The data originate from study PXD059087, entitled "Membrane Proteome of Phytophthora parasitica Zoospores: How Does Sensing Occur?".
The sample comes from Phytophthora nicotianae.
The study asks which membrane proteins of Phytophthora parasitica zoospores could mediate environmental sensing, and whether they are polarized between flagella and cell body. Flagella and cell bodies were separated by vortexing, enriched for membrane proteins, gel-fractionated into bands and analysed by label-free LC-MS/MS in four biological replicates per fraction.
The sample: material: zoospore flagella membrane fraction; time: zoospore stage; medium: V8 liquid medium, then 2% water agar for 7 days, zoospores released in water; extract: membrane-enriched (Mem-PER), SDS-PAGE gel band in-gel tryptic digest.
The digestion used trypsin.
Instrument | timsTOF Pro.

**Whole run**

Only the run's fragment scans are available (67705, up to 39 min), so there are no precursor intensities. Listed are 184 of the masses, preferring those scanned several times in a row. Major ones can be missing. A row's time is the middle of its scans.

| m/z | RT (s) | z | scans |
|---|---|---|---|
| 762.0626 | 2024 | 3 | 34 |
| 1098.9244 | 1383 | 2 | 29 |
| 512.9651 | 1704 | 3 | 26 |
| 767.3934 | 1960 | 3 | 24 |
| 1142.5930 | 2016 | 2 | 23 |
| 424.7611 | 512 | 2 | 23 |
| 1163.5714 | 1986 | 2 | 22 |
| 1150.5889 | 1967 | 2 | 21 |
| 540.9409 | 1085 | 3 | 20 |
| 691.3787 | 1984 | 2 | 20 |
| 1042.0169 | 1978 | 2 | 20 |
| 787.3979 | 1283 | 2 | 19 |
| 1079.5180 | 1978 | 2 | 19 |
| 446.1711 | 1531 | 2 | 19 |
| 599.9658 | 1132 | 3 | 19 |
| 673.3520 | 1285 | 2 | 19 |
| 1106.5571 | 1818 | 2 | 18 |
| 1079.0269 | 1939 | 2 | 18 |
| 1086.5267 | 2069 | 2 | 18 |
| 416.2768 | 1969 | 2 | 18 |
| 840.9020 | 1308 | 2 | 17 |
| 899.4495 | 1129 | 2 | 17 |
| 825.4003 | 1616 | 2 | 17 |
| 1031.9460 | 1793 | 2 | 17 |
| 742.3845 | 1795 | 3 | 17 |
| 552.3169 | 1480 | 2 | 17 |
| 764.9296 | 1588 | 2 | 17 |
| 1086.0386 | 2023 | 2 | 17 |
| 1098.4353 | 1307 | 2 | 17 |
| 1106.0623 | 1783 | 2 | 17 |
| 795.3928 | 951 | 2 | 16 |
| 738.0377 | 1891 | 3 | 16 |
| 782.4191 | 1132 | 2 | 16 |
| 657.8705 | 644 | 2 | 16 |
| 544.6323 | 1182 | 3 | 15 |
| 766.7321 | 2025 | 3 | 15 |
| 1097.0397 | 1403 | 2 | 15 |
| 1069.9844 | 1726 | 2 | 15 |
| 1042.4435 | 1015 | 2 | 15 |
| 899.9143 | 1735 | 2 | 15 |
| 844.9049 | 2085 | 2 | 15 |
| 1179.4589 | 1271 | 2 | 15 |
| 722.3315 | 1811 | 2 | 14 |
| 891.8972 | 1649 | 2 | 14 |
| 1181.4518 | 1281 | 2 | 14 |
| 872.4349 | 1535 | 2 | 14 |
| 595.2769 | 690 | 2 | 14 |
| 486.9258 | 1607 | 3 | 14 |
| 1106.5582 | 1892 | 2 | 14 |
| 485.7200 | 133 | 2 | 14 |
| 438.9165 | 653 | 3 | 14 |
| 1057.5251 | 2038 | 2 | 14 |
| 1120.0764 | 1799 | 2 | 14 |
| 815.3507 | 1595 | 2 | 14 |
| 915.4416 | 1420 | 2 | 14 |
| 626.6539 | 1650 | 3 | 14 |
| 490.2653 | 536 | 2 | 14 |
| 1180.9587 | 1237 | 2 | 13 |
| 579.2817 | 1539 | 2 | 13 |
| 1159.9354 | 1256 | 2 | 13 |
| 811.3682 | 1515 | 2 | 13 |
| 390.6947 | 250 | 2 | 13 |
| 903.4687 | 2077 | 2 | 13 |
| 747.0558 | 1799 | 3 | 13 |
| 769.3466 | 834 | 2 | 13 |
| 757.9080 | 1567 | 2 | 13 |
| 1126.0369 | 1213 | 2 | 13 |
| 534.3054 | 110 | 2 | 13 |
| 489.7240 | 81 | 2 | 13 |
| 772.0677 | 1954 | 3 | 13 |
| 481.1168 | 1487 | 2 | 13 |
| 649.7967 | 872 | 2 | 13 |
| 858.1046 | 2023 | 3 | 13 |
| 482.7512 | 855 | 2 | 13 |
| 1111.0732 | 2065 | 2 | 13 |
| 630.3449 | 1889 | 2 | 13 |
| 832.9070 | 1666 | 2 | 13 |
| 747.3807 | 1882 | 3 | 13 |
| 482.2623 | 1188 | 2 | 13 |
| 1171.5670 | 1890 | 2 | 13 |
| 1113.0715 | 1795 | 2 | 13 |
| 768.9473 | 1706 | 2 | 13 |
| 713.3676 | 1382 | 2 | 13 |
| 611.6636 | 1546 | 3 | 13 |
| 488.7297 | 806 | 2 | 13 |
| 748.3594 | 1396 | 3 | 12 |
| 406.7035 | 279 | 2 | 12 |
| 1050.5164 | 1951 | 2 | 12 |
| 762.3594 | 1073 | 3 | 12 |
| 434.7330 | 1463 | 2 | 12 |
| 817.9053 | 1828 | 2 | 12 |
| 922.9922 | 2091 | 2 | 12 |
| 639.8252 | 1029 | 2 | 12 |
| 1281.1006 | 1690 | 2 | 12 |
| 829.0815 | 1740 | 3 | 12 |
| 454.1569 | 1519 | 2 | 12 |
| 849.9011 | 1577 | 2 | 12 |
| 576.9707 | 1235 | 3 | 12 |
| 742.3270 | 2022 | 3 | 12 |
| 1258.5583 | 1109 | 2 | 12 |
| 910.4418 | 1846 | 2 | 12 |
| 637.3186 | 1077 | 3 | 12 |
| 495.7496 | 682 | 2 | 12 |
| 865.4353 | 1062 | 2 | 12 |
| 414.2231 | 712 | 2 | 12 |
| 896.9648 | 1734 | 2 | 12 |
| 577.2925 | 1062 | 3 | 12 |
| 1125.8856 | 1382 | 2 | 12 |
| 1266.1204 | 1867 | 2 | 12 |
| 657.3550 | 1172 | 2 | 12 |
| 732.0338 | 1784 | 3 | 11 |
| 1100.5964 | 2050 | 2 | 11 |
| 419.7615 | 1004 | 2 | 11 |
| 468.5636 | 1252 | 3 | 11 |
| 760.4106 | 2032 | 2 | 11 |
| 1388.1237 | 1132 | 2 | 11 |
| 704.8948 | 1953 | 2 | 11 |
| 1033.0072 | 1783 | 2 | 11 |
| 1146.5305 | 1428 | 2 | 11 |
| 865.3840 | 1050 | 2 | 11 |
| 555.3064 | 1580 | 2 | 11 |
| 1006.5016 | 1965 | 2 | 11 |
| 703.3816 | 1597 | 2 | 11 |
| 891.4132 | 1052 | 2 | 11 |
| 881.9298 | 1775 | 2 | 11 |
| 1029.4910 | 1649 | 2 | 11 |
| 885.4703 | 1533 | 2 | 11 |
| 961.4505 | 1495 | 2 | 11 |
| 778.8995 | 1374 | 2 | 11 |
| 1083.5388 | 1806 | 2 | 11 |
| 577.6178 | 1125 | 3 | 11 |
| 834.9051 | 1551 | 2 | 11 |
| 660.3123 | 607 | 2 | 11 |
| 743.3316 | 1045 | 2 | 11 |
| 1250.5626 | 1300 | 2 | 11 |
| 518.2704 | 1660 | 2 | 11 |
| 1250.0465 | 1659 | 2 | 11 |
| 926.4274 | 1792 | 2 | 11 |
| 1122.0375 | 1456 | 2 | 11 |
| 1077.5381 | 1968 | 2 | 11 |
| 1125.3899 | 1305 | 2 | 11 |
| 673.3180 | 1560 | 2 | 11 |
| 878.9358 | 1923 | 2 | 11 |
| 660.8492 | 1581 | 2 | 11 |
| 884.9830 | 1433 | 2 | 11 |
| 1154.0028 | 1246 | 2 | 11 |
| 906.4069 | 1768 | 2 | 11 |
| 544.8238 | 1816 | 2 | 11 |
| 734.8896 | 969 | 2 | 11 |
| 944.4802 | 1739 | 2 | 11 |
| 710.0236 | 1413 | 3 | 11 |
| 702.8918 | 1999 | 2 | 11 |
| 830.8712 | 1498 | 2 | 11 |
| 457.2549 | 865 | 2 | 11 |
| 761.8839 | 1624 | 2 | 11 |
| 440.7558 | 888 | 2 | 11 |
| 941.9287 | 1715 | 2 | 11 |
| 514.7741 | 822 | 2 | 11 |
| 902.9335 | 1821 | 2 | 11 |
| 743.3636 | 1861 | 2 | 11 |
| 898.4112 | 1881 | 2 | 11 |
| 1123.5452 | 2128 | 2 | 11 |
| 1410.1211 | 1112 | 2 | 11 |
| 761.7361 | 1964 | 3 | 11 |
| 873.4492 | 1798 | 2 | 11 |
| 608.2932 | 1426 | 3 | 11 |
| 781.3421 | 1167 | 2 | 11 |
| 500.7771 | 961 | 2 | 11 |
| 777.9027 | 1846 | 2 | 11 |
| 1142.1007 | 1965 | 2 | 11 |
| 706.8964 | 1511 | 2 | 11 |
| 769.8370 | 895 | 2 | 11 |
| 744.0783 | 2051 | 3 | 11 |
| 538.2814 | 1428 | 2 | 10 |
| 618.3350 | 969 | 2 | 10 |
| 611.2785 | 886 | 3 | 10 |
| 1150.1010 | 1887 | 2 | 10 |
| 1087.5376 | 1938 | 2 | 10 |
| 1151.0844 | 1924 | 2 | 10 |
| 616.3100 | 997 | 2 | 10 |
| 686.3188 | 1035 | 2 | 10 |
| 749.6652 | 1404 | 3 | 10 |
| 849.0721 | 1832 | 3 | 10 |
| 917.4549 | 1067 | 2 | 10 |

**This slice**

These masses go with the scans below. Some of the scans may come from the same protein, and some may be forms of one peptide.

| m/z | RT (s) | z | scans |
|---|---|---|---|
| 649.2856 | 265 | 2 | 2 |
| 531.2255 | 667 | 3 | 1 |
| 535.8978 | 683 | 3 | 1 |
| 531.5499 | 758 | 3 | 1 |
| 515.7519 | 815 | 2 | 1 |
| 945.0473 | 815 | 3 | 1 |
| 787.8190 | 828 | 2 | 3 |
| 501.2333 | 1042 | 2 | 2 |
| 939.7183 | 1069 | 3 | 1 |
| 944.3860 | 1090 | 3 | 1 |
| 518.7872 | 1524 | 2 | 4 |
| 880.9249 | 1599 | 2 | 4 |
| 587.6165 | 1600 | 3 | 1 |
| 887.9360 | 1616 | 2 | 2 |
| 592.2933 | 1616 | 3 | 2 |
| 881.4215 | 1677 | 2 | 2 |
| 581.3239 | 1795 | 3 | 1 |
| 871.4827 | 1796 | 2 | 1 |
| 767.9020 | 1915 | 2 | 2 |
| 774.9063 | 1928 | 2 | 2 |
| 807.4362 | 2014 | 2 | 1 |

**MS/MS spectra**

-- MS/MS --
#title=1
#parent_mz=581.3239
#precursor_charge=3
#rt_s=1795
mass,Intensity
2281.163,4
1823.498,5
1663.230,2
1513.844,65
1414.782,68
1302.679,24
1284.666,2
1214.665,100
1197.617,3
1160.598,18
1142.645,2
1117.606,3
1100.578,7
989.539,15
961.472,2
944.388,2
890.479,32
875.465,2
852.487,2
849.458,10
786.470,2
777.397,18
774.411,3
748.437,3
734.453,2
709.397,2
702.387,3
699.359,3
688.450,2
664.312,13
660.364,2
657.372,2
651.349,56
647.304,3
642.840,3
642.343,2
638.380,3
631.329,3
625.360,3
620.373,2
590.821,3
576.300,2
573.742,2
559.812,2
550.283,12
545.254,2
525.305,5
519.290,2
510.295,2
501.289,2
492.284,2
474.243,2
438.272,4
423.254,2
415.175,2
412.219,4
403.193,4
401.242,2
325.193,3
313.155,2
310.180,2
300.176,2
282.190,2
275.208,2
Candidate: EVVLSPQVLLNC(+57.02)DKK [confident]
From: cathepsin X (L914_18263, W2I481)
Fragment ions: 1214.665 (y10); 1414.782 (y12); 1513.844 (y13); 651.349 (y11²⁺); 890.479 (y7); 777.397 (y6); 989.539 (y8); 664.312 (y5); 1100.578 (y9-NH3); 412.219 (internal SPQV); 438.272 (internal PQVL); 1117.606 (y9); 642.840 (y11-NH3²⁺); 625.360 (b6); 1284.666 (y11-NH3); 310.180 (b3-H2O); 510.295 (b5-H2O); 642.343 (y11-H2O²⁺); 852.487 (b8); 275.208 (y2)

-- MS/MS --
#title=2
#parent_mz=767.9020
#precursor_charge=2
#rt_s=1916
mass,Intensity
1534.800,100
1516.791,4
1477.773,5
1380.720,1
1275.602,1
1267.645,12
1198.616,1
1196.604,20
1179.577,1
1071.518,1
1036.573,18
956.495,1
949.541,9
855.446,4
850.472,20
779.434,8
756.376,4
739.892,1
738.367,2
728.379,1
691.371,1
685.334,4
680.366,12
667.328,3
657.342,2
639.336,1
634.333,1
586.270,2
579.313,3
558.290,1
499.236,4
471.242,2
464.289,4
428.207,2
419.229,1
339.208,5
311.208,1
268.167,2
Candidate: GPIAC(+57.02)SVAVTDGFLK [confident]
From: cathepsin X (L914_18263, W2I481)
Fragment ions: 1534.800 (parent); 850.472 (y8); 1196.604 (y11); 1036.573 (y10); 1267.645 (y12); 680.366 (y6); 949.541 (y9); 779.434 (y7); 1477.773 (y14); 339.208 (b4); 499.236 (b5); 855.446 (b9); 756.376 (b8); 685.334 (b7); 464.289 (y4); 579.313 (y5); 667.328 (b7-H2O); 268.167 (b3); 586.270 (b6); 657.342 (a7); 738.367 (b8-H2O); 471.242 (a5); 311.208 (a4); 1071.518 (b11); 1179.577 (y11-NH3); 634.333 (y12²⁺); 1380.720 (y13); 956.495 (b10); 728.379 (a8); 1275.602 (b13)

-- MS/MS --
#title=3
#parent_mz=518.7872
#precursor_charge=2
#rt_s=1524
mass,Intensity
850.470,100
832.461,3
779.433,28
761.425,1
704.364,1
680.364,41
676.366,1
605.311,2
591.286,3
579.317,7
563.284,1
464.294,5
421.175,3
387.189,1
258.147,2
Against scan 2, the neutral mass is about 498.23 Da lighter. The peaks in common include scan 2's y4, y5, y6, y7 and y8. Moved by the same mass: that scan's b8 to 258.147 (b3 here).
Candidate: SVAVTDGFLK [confident]
From: cathepsin X (L914_18263, W2I481)
Fragment ions: 850.470 (y8); 680.364 (y6); 779.433 (y7); 579.317 (y5); 464.294 (y4); 832.461 (y8-H2O); 421.175 (internal TDGF); 258.147 (b3); 761.425 (y7-H2O); 387.189 (internal AVTD)

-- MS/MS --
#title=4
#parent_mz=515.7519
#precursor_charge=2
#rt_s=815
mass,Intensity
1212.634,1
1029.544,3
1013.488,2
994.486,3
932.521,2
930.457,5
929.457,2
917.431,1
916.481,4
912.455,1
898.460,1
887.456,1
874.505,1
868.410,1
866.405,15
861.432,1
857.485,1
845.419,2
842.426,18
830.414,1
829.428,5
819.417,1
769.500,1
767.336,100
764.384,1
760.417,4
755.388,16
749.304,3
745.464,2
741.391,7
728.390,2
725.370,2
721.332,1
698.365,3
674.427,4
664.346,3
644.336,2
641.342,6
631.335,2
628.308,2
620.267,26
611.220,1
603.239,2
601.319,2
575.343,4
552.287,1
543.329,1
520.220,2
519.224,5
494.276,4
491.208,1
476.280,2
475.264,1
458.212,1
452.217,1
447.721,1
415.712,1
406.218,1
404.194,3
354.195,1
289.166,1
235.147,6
Candidate: TSSGGFGYVR [confident]
From: cathepsin X (L914_18263, W2I481)
Fragment ions: 842.426 (y8); 755.388 (y7); 641.342 (y5); 519.224 (b6-H2O); 494.276 (y4); 698.365 (y6); 929.457 (y9)
Probable second peptide in the scan: YVFTDDNR (2+, m/z 515.24): 289.166 (y2); 404.194 (y3); 620.267 (y5); 767.336 (y6); 866.405 (y7)

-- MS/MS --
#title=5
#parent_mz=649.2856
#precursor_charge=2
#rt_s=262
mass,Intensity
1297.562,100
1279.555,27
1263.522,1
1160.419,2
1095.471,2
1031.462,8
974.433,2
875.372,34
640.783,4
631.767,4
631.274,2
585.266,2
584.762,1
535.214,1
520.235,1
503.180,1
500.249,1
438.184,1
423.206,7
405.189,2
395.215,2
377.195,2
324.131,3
Candidate: EHGVPEEGC(+57.02)QR [confident]
From: cathepsin X (L914_18263, W2I481)
Fragment ions: 1297.562 (parent); 875.372 (y7); 1031.462 (y9); 423.206 (b4); 324.131 (b3); 405.189 (b4-H2O); 974.433 (y8); 631.274 (b6-H2O); 585.266 (y10²⁺ 13C); 584.762 (y10²⁺); 520.235 (y4); 438.184 (y7²⁺)

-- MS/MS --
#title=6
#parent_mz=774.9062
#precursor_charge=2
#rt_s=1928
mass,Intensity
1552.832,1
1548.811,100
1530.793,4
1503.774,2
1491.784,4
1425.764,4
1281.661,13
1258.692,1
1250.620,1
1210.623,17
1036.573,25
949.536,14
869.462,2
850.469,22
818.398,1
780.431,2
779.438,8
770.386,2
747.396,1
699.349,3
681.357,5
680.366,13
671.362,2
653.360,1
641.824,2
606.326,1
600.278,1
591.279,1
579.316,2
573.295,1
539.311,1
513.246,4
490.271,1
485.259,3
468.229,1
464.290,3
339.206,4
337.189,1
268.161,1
Against scan 2, the neutral mass is about 14.01 Da heavier. Shared peaks include scan 2's b4, y4, y5, y6, y7, y8, y9 and y10. Shifted by that mass: that scan's b5 to 513.246, b6 to 600.278, b7 to 699.349, b8 to 770.386, b9 to 869.462.
Candidate: GPIAC(+71.04)SVAVTDGFLK [fairly confident]
From: cathepsin X (L914_18263, W2I481)
Fragment ions: 1548.811 (parent); 1036.573 (y10); 850.469 (y8); 1210.623 (y11); 949.536 (y9); 1281.661 (y12); 680.366 (y6); 779.438 (y7); 1491.784 (y14); 513.246 (b5); 339.206 (b4); 699.349 (b7); 485.259 (a5); 464.290 (y4); 770.386 (b8); 869.462 (b9); 579.316 (y5); 671.362 (a7); 268.161 (b3); 600.278 (b6)

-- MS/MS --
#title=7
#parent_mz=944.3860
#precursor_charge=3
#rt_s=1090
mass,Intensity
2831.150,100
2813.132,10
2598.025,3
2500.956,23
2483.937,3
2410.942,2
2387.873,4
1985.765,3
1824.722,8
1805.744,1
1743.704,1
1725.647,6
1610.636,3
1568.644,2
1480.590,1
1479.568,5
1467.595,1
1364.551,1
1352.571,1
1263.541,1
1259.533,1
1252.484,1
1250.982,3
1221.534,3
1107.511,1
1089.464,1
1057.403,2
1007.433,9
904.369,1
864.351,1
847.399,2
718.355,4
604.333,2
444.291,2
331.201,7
Candidate: YAATGHDTGNTC(+71.04)TDMDVC(+57.02)ENC(+57.02)LPSK [leaning]
From: cathepsin X (L914_18263, W2I481), if the peptide is right
Fragment ions: 2831.150 (parent); 2500.956 (b22); 1007.433 (y8); 1824.722 (b17); 331.201 (y3); 1725.647 (b16); 718.355 (y6); 2387.873 (b21); 1250.982 (b22²⁺); 1610.636 (b15); 2598.025 (b23); 2483.937 (b22-NH3); 1221.534 (y10); 847.399 (y7); 1568.644 (y13); 1057.403 (b19²⁺); 1467.595 (y12); 1352.571 (y11); 1364.551 (b13); 1089.464 (b11)

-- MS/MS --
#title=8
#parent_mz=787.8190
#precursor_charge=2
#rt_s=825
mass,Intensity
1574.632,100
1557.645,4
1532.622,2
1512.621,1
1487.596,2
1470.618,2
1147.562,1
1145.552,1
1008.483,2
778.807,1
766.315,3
Candidate: DN(-17.03)GC(+57.02)HGGDQLEAYR [doubtful]
From: cathepsin X (L914_18263, W2I481), if the peptide is right
Fragment ions: 1574.632 (parent); 1008.483 (y9); 1145.552 (y10); 778.807 (parent-H2O²⁺)

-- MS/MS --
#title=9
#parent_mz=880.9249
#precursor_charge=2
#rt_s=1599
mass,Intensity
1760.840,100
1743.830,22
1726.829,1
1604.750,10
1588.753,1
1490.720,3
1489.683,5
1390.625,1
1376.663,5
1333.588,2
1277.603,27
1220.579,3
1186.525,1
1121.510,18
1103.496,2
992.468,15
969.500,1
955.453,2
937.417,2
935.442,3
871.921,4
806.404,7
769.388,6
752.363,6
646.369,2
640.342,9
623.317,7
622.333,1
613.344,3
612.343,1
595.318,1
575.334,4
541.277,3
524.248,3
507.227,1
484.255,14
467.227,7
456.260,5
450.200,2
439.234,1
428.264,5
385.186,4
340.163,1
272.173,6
Candidate: GVNNVGVEGEC(+57.02)AFGVPR [confident]
From: cathepsin X (L914_18263, W2I481)
Fragment ions: 1760.840 (parent); 1277.603 (y12); 1121.510 (y10); 992.468 (y9); 484.255 (b5); 1604.750 (y15); 640.342 (b7); 467.227 (b5-NH3); 623.317 (b7-NH3); 806.404 (y7); 769.388 (b8); 752.363 (b8-NH3); 272.173 (y2); 1376.663 (y13); 456.260 (a5); 428.264 (y4); 1489.683 (b15); 385.186 (b4); 575.334 (y5); 871.921 (parent-H2O²⁺); 1220.579 (y11); 524.248 (b6-NH3); 541.277 (b6); 1490.720 (y14); 935.442 (y8); 955.453 (b10); 1103.496 (y10-H2O); 1333.588 (b13); 646.369 (y6); 1186.525 (b12); 622.333 (b7-H2O); 1390.625 (b14)

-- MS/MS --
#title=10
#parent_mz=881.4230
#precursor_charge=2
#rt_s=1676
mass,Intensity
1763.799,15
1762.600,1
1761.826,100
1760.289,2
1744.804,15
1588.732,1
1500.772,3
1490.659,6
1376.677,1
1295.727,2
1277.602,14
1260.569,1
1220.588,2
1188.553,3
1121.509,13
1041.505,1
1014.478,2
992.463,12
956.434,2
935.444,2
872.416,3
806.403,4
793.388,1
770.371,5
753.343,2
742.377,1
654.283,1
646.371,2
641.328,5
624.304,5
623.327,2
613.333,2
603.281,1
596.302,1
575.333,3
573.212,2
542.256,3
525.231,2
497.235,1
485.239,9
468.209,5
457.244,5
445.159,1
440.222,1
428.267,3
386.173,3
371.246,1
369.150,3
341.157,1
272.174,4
Compared with scan 9, the neutral mass is about 1.00 Da heavier. Shared peaks include scan 9's y6, y7, y8, y9, y10, y11, y12 and y13. Shifted by that mass: that scan's b4 to 386.173, b5 to 485.239, b7 to 641.328, b8 to 770.371, b10 to 956.434.
Candidate: GVN(+0.98)NVGVEGEC(+57.02)AFGVPR [leaning]; or GVNN(+0.98)VGVEGEC(+57.02)AFGVPR [doubtful]
Positional isomers that this scan does not fully resolve.
From: cathepsin X (L914_18263, W2I481)
Fragment ions for the first candidate: 1761.826 (parent); 1277.602 (y12); 1121.509 (y10); 992.463 (y9); 485.239 (b5); 1490.659 (b15); 624.304 (b7-NH3); 641.328 (b7); 770.371 (b8); 457.244 (a5); 468.209 (b5-NH3); 806.403 (y7); 272.174 (y2); 428.267 (y4); 872.416 (parent-H2O²⁺); 386.173 (b4); 542.256 (b6); 575.333 (y5); 525.231 (b6-NH3); 646.371 (y6); 956.434 (b10); 1220.588 (y11); 623.327 (b7-H2O); 935.444 (y8); 753.343 (b8-NH3); 613.333 (a7); 1376.677 (y13); 1588.732 (y15-NH3); 742.377 (a8); 371.246 (y3); 1260.569 (y12-NH3)

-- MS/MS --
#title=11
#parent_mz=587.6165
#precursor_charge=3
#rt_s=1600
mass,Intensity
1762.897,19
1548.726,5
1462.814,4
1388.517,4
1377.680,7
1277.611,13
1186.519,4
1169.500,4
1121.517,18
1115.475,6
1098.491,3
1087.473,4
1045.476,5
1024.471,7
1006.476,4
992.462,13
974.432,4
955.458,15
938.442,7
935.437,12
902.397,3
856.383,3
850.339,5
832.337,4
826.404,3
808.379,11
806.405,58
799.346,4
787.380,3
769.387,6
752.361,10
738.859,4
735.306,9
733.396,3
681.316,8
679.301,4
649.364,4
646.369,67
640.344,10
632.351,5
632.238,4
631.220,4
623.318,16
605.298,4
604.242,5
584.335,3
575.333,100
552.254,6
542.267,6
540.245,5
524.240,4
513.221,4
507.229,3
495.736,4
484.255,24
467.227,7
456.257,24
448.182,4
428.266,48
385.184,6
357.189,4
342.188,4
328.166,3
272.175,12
Same neutral mass as scan 9, in a different charge state and at about the same time. The peaks in common include that scan's y4, y5, y6, y7, y8, y9, y10 and y12.
Candidate: GVNNVGVEGEC(+57.02)AFGVPR [confident]
From: cathepsin X (L914_18263, W2I481)
Fragment ions: 575.333 (y5); 646.369 (y6); 806.405 (y7); 428.266 (y4); 484.255 (b5); 456.257 (a5); 1121.517 (y10); 623.318 (b7-NH3); 955.458 (b10); 1277.611 (y12); 992.462 (y9); 935.437 (y8); 272.175 (y2); 808.379 (b9-H2O); 640.344 (b7); 752.361 (b8-NH3); 467.227 (b5-NH3); 1115.475 (b11); 385.184 (b4); 552.254 (y10-H2O²⁺); 769.387 (b8); 524.240 (b6-NH3); 357.189 (a4); 1186.519 (b12); 1169.500 (b12-NH3); 974.432 (y9-H2O); 826.404 (b9)

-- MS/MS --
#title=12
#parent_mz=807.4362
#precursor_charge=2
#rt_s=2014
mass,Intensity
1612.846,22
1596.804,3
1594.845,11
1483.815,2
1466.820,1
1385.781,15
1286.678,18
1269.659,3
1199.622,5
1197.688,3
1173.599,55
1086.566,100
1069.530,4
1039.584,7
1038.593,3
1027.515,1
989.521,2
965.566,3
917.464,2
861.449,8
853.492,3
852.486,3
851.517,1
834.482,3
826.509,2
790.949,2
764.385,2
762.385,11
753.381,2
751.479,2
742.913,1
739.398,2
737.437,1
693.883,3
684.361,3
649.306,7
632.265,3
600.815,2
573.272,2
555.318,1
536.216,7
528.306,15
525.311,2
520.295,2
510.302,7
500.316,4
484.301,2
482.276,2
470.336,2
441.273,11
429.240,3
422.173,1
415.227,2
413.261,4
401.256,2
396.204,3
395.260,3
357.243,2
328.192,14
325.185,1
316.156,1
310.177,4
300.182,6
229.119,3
Against scan 1, the neutral mass is about 128.09 Da lighter. The peaks in common include scan 1's b8. Moved by the same mass: that scan's y5 to 536.216 (y4 here), y6 to 649.306 (y5 here), y7 to 762.385 (y6 here), y8 to 861.449 (y7 here), y9 to 989.521 (y8 here).
Candidate: EVVLSPQVLLNC(+57.02)DK [confident]
From: cathepsin X (L914_18263, W2I481)
Fragment ions: 1086.566 (y9); 1173.599 (y10); 1286.678 (y11); 528.306 (b5); 328.192 (b3); 441.273 (b4); 762.385 (y6); 861.449 (y7); 649.306 (y5); 536.216 (y4); 310.177 (b3-H2O); 1069.530 (y9-NH3); 852.486 (b8); 229.119 (b2); 965.566 (b9); 1269.659 (y11-NH3); 834.482 (b8-H2O); 989.521 (y8); 1466.820 (y13-H2O); 422.173 (y3); 742.913 (y13²⁺)
Probable second peptide in the scan: ELGIC(+57.02)PDDAAVIPIK (2+, m/z 805.93): 470.336 (y4); 573.272 (b5); 826.509 (y8); 1038.593 (y10)

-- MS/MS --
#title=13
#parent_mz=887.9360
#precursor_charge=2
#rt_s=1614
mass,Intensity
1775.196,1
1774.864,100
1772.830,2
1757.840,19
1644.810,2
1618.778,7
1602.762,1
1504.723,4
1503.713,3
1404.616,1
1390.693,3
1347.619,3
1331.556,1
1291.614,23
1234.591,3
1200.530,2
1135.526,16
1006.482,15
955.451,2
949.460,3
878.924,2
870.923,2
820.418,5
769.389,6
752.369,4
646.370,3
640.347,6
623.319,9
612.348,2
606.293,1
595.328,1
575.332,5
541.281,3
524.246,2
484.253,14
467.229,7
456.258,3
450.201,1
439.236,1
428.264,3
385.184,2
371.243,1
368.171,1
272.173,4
Compared with scan 9, this peptide measures about 14.02 Da heavier. Recurring here: that scan's b6, b7, b8, b10, y2, y4, y5 and y6. Moved by the same mass: scan 9's b12 to 1200.530, b13 to 1347.619, b15 to 1503.713, y7 to 820.418, y8 to 949.460.
Candidate: GVNNVGVEGEC(+71.04)AFGVPR [fairly confident]
From: cathepsin X (L914_18263, W2I481)
Fragment ions: 1774.864 (parent); 1291.614 (y12); 1135.526 (y10); 1006.482 (y9); 484.253 (b5); 623.319 (b7-NH3); 1618.778 (y15); 467.229 (b5-NH3); 640.347 (b7); 769.389 (b8); 820.418 (y7); 575.332 (y5); 272.173 (y2); 1504.723 (y14); 752.369 (b8-NH3); 646.370 (y6); 1390.693 (y13); 1234.591 (y11); 456.258 (a5); 1347.619 (b13); 1503.713 (b15); 428.264 (y4); 541.281 (b6); 949.460 (y8); 385.184 (b4); 612.348 (a7); 878.924 (parent-H2O²⁺); 524.246 (b6-NH3); 1200.530 (b12); 955.451 (b10); 1404.616 (b14); 371.243 (y3)

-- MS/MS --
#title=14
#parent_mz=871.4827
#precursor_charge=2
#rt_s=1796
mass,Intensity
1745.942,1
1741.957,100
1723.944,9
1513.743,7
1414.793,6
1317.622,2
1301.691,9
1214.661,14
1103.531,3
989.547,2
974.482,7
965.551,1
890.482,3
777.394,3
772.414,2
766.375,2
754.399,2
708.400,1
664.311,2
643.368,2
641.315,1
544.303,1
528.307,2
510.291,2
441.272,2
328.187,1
The same neutral mass as scan 1, at another charge and at about the same time. Shared peaks include that scan's y5, y6, y7, y8 and y10.
Candidate: EVVLSPQVLLNC(+57.02)DKK [confident]
From: cathepsin X (L914_18263, W2I481)
Fragment ions: 1741.957 (parent); 1214.661 (y10); 1301.691 (y11); 890.482 (y7); 777.394 (y6); 528.307 (b5); 441.272 (b4); 664.311 (y5); 989.547 (y8); 510.291 (b5-H2O); 328.187 (b3)

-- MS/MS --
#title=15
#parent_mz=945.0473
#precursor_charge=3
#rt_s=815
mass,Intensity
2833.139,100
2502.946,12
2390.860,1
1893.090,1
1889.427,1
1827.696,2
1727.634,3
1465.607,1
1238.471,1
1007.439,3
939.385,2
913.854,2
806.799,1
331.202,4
Candidate: YAATGHDTGNTC(+57.02)TDM(+15.99)DVC(+57.02)ENC(+57.02)LPSK [tentative]
From: cathepsin X (L914_18263, W2I481), if the peptide is right
Fragment ions: 2833.139 (parent); 2502.946 (b22); 331.202 (y3); 1727.634 (b16); 1007.439 (y8); 1827.696 (y15-H2O); 913.854 (b17²⁺); 939.385 (parent-NH3³⁺); 1465.607 (y12-H2O); 806.799 (b15²⁺)

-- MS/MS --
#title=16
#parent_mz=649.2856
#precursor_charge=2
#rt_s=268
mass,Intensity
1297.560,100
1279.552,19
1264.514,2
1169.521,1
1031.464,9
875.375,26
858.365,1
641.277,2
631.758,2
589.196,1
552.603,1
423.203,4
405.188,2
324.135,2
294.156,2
Same precursor as scan 5 and at about the same time. Shared peaks include that scan's b3, b4, y7 and y9.
Candidate: EHGVPEEGC(+57.02)QR [fairly confident]
From: cathepsin X (L914_18263, W2I481)
Fragment ions: 1297.560 (parent); 875.375 (y7); 1031.464 (y9); 423.203 (b4); 405.188 (b4-H2O); 294.156 (internal HGV); 324.135 (b3)

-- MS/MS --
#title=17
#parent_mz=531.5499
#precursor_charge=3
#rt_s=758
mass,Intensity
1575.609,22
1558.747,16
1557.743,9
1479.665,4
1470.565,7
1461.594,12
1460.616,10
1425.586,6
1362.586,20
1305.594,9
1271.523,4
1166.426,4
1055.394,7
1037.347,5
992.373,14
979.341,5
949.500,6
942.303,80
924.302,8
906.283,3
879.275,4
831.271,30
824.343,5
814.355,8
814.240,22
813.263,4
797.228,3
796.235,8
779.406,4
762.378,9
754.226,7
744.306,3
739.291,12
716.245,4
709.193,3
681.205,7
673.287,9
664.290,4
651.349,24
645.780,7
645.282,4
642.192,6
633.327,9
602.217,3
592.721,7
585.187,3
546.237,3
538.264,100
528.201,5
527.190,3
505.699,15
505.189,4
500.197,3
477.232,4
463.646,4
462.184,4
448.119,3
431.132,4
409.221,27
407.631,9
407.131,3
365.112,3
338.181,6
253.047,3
Candidate: DN(+0.98)GC(+57.02)HGGDQLEAYR [fairly confident]
From: cathepsin X (L914_18263, W2I481)
Fragment ions: 538.264 (y4); 942.303 (b9); 409.221 (y3); 651.349 (y5); 814.240 (b8); 1362.586 (y12); 762.378 (y6-NH3); 673.287 (y12-NH3²⁺); 407.631 (b8²⁺); 633.327 (y5-H2O); 796.235 (b8-H2O); 924.302 (b9-H2O); 592.721 (b11²⁺); 681.205 (b7-H2O); 1055.394 (b10); 642.192 (b6); 338.181 (y2); 528.201 (b10²⁺); 779.406 (y6); 1166.426 (b11-H2O); 448.119 (b4); 797.228 (b8-NH3)

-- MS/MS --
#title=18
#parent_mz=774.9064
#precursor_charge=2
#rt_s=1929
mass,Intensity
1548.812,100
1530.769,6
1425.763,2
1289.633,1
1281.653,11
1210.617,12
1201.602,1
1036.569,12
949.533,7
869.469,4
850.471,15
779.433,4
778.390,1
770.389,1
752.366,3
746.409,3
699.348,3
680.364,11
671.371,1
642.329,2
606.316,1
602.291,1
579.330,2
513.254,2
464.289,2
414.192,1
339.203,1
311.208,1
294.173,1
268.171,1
The same precursor as scan 6 and at about the same time. Recurring here: that scan's y4, y6, y7, y8, y9, y10, y11 and y12.
Candidate: GPIAC(+71.04)SVAVTDGFLK [fairly confident]
From: cathepsin X (L914_18263, W2I481)
Fragment ions: 1548.812 (parent); 850.471 (y8); 1210.617 (y11); 1036.569 (y10); 1281.653 (y12); 680.364 (y6); 949.533 (y9); 869.469 (b9); 779.433 (y7); 746.409 (y14²⁺); 699.348 (b7); 513.254 (b5); 642.329 (internal PIAC(+71.04)SV); 464.289 (y4); 339.203 (b4); 1289.633 (b13); 311.208 (a4); 770.389 (b8)

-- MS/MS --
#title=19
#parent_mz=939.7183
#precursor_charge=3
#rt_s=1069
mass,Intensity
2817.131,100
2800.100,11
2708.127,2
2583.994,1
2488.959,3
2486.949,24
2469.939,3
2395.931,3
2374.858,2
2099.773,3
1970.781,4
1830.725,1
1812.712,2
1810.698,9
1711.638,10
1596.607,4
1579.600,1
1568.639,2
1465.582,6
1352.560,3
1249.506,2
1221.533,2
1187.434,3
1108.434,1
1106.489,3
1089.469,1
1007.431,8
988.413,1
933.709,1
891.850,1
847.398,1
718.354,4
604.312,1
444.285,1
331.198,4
Candidate: YAATGHDTGNTC(+57.02)TDMDVC(+57.02)ENC(+57.02)LPSK [confident]
From: cathepsin X (L914_18263, W2I481)
Fragment ions: 2817.131 (parent); 2486.949 (b22); 1711.638 (b16); 1810.698 (b17); 1007.431 (y8); 1465.582 (b14); 331.198 (y3); 718.354 (y6); 1596.607 (b15); 2469.939 (b22-NH3); 2099.773 (b19); 1352.560 (y11); 1106.489 (y9); 1187.434 (b21²⁺); 1221.533 (y10); 1812.712 (y15-NH3); 1249.506 (b12); 1568.639 (y13); 847.398 (y7); 2583.994 (b23); 988.413 (b10); 444.285 (y4); 604.312 (y5); 933.709 (parent-H2O³⁺); 1089.469 (b11); 1579.600 (b15-NH3)

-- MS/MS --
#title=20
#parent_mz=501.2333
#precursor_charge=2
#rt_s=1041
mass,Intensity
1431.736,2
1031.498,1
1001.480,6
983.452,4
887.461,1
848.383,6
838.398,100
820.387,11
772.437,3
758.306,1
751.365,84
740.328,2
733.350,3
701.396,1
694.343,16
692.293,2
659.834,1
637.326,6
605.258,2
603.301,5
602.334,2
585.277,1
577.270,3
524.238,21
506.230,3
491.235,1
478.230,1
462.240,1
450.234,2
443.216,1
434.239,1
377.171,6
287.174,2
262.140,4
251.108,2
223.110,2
Candidate: YSGGIFDDK [confident]
From: cathepsin X (L914_18263, W2I481)
Fragment ions: 838.398 (y8); 751.365 (y7); 524.238 (y4); 694.343 (y6); 820.387 (y8-H2O); 377.171 (y3); 637.326 (y5); 262.140 (y2); 733.350 (y7-H2O); 506.230 (y4-H2O); 450.234 (a5); 223.110 (a2); 740.328 (b7); 478.230 (b5)

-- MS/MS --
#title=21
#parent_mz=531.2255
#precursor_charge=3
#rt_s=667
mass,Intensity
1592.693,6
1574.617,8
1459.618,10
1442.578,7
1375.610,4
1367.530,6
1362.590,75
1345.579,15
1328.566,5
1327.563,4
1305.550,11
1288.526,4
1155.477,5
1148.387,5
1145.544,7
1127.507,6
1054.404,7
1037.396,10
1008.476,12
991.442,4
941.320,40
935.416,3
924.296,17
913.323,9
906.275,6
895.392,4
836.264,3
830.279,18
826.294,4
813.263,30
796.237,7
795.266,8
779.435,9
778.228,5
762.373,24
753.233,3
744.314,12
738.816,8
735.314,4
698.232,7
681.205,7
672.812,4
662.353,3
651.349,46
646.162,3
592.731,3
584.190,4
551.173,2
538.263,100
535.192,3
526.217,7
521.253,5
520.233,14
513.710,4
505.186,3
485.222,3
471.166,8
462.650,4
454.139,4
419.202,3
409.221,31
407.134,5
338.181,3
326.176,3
Relative to scan 17, the neutral mass is about 0.97 Da lighter. Recurring here: scan 17's y2, y3, y4, y5 and y12. Moved by the same mass, divided by the ion's charge: that scan's b8 to 813.263, b8²⁺ to 407.134, b9 to 941.320, b10 to 1054.404.
Candidate: DNGC(+57.02)HGGDQLEAYR [confident]
From: cathepsin X (L914_18263, W2I481)
Fragment ions: 538.263 (y4); 1362.590 (y12); 651.349 (y5); 941.320 (b9); 409.221 (y3); 813.263 (b8); 762.373 (y6-NH3); 924.296 (b9-NH3); 1008.476 (y9); 1459.618 (y13-NH3); 913.323 (a9); 471.166 (b9²⁺); 738.816 (y13²⁺); 1145.544 (y10); 796.237 (b8-NH3); 698.232 (b7); 1054.404 (b10); 681.205 (b7-NH3); 407.134 (b8²⁺); 462.650 (b9-NH3²⁺); 584.190 (b5); 991.442 (y9-NH3); 338.181 (y2); 326.176 (y5²⁺)

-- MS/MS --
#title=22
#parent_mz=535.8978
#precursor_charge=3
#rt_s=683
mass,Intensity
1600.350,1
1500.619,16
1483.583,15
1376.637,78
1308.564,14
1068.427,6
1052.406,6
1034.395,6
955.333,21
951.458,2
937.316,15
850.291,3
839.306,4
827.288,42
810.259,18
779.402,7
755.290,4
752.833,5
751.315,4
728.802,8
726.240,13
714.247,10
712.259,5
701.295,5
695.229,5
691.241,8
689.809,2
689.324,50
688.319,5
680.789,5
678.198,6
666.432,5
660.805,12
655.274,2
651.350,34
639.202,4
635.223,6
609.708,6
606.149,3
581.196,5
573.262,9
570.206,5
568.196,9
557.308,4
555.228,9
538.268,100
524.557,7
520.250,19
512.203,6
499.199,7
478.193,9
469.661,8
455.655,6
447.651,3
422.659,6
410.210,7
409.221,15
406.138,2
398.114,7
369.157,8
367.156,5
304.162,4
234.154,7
Candidate: unidentified

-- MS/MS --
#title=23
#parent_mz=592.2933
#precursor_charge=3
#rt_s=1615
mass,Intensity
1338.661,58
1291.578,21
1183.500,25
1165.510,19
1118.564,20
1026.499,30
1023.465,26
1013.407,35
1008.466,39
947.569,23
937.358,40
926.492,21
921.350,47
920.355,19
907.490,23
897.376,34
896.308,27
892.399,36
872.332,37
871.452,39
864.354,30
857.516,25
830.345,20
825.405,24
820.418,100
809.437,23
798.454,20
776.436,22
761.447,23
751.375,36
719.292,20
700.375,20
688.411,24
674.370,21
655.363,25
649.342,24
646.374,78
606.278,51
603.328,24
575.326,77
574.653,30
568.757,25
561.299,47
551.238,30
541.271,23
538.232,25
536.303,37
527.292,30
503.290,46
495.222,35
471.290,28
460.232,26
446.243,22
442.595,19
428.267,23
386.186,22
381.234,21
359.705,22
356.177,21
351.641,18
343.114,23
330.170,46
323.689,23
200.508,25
Candidate: GVNNVGVEGEC(+71.04)AFGVPR [tentative]
From: cathepsin X (L914_18263, W2I481), if the peptide is right
Fragment ions: 820.418 (y7); 646.374 (y6); 575.326 (y5); 751.375 (b8-H2O); 495.222 (y9-NH3²⁺); 1183.500 (b12-NH3); 428.267 (y4); 323.689 (y6²⁺); 541.271 (b6)

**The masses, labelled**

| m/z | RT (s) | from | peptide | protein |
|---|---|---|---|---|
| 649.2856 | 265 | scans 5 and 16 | EHGVPEEGC(+57.02)QR | cathepsin X (W2I481) |
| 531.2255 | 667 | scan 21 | DNGC(+57.02)HGGDQLEAYR | cathepsin X (W2I481) |
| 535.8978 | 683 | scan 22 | unlabelled | - |
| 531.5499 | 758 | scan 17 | DN(+0.98)GC(+57.02)HGGDQLEAYR | cathepsin X (W2I481) |
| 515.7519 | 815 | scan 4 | TSSGGFGYVR | cathepsin X (W2I481) |
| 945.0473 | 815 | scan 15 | YAATGHDTGNTC(+57.02)TDM(+15.99)DVC(+57.02)ENC(+57.02)LPSK (uncertain) | cathepsin X (W2I481), if the peptide is right |
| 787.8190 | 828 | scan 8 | DN(-17.03)GC(+57.02)HGGDQLEAYR (only a guess) | cathepsin X (W2I481), if the peptide is right |
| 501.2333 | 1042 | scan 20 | YSGGIFDDK | cathepsin X (W2I481) |
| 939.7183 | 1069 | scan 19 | YAATGHDTGNTC(+57.02)TDMDVC(+57.02)ENC(+57.02)LPSK | cathepsin X (W2I481) |
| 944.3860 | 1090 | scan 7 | YAATGHDTGNTC(+71.04)TDMDVC(+57.02)ENC(+57.02)LPSK (uncertain) | cathepsin X (W2I481), if the peptide is right |
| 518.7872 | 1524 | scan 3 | SVAVTDGFLK | cathepsin X (W2I481) |
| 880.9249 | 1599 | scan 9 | GVNNVGVEGEC(+57.02)AFGVPR | cathepsin X (W2I481) |
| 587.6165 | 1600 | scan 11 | GVNNVGVEGEC(+57.02)AFGVPR | cathepsin X (W2I481) |
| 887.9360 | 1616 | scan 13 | GVNNVGVEGEC(+71.04)AFGVPR | cathepsin X (W2I481) |
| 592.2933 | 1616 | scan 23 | GVNNVGVEGEC(+71.04)AFGVPR (only a guess) | cathepsin X (W2I481), if the peptide is right |
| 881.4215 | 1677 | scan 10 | GVN(+0.98)NVGVEGEC(+57.02)AFGVPR (site uncertain) | cathepsin X (W2I481) |
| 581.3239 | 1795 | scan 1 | EVVLSPQVLLNC(+57.02)DKK | cathepsin X (W2I481) |
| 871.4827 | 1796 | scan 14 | EVVLSPQVLLNC(+57.02)DKK | cathepsin X (W2I481) |
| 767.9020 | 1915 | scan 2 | GPIAC(+57.02)SVAVTDGFLK | cathepsin X (W2I481) |
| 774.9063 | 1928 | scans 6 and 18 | GPIAC(+71.04)SVAVTDGFLK | cathepsin X (W2I481) |
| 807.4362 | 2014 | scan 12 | EVVLSPQVLLNC(+57.02)DK | cathepsin X (W2I481) |

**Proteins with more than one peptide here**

- Scans 1, 2, 3, 4, 5, 6, 9, 10, 11, 12, 13, 14, 16, 17, 18, 19, 20 and 21: 10 peptides of cathepsin X (L914_18263, W2I481). These scans cover residues 25-34, 118-146, 150-185, 218-241 and 286-302 of its 632 residues. Scans 7, 8, 15 and 23 may belong here too.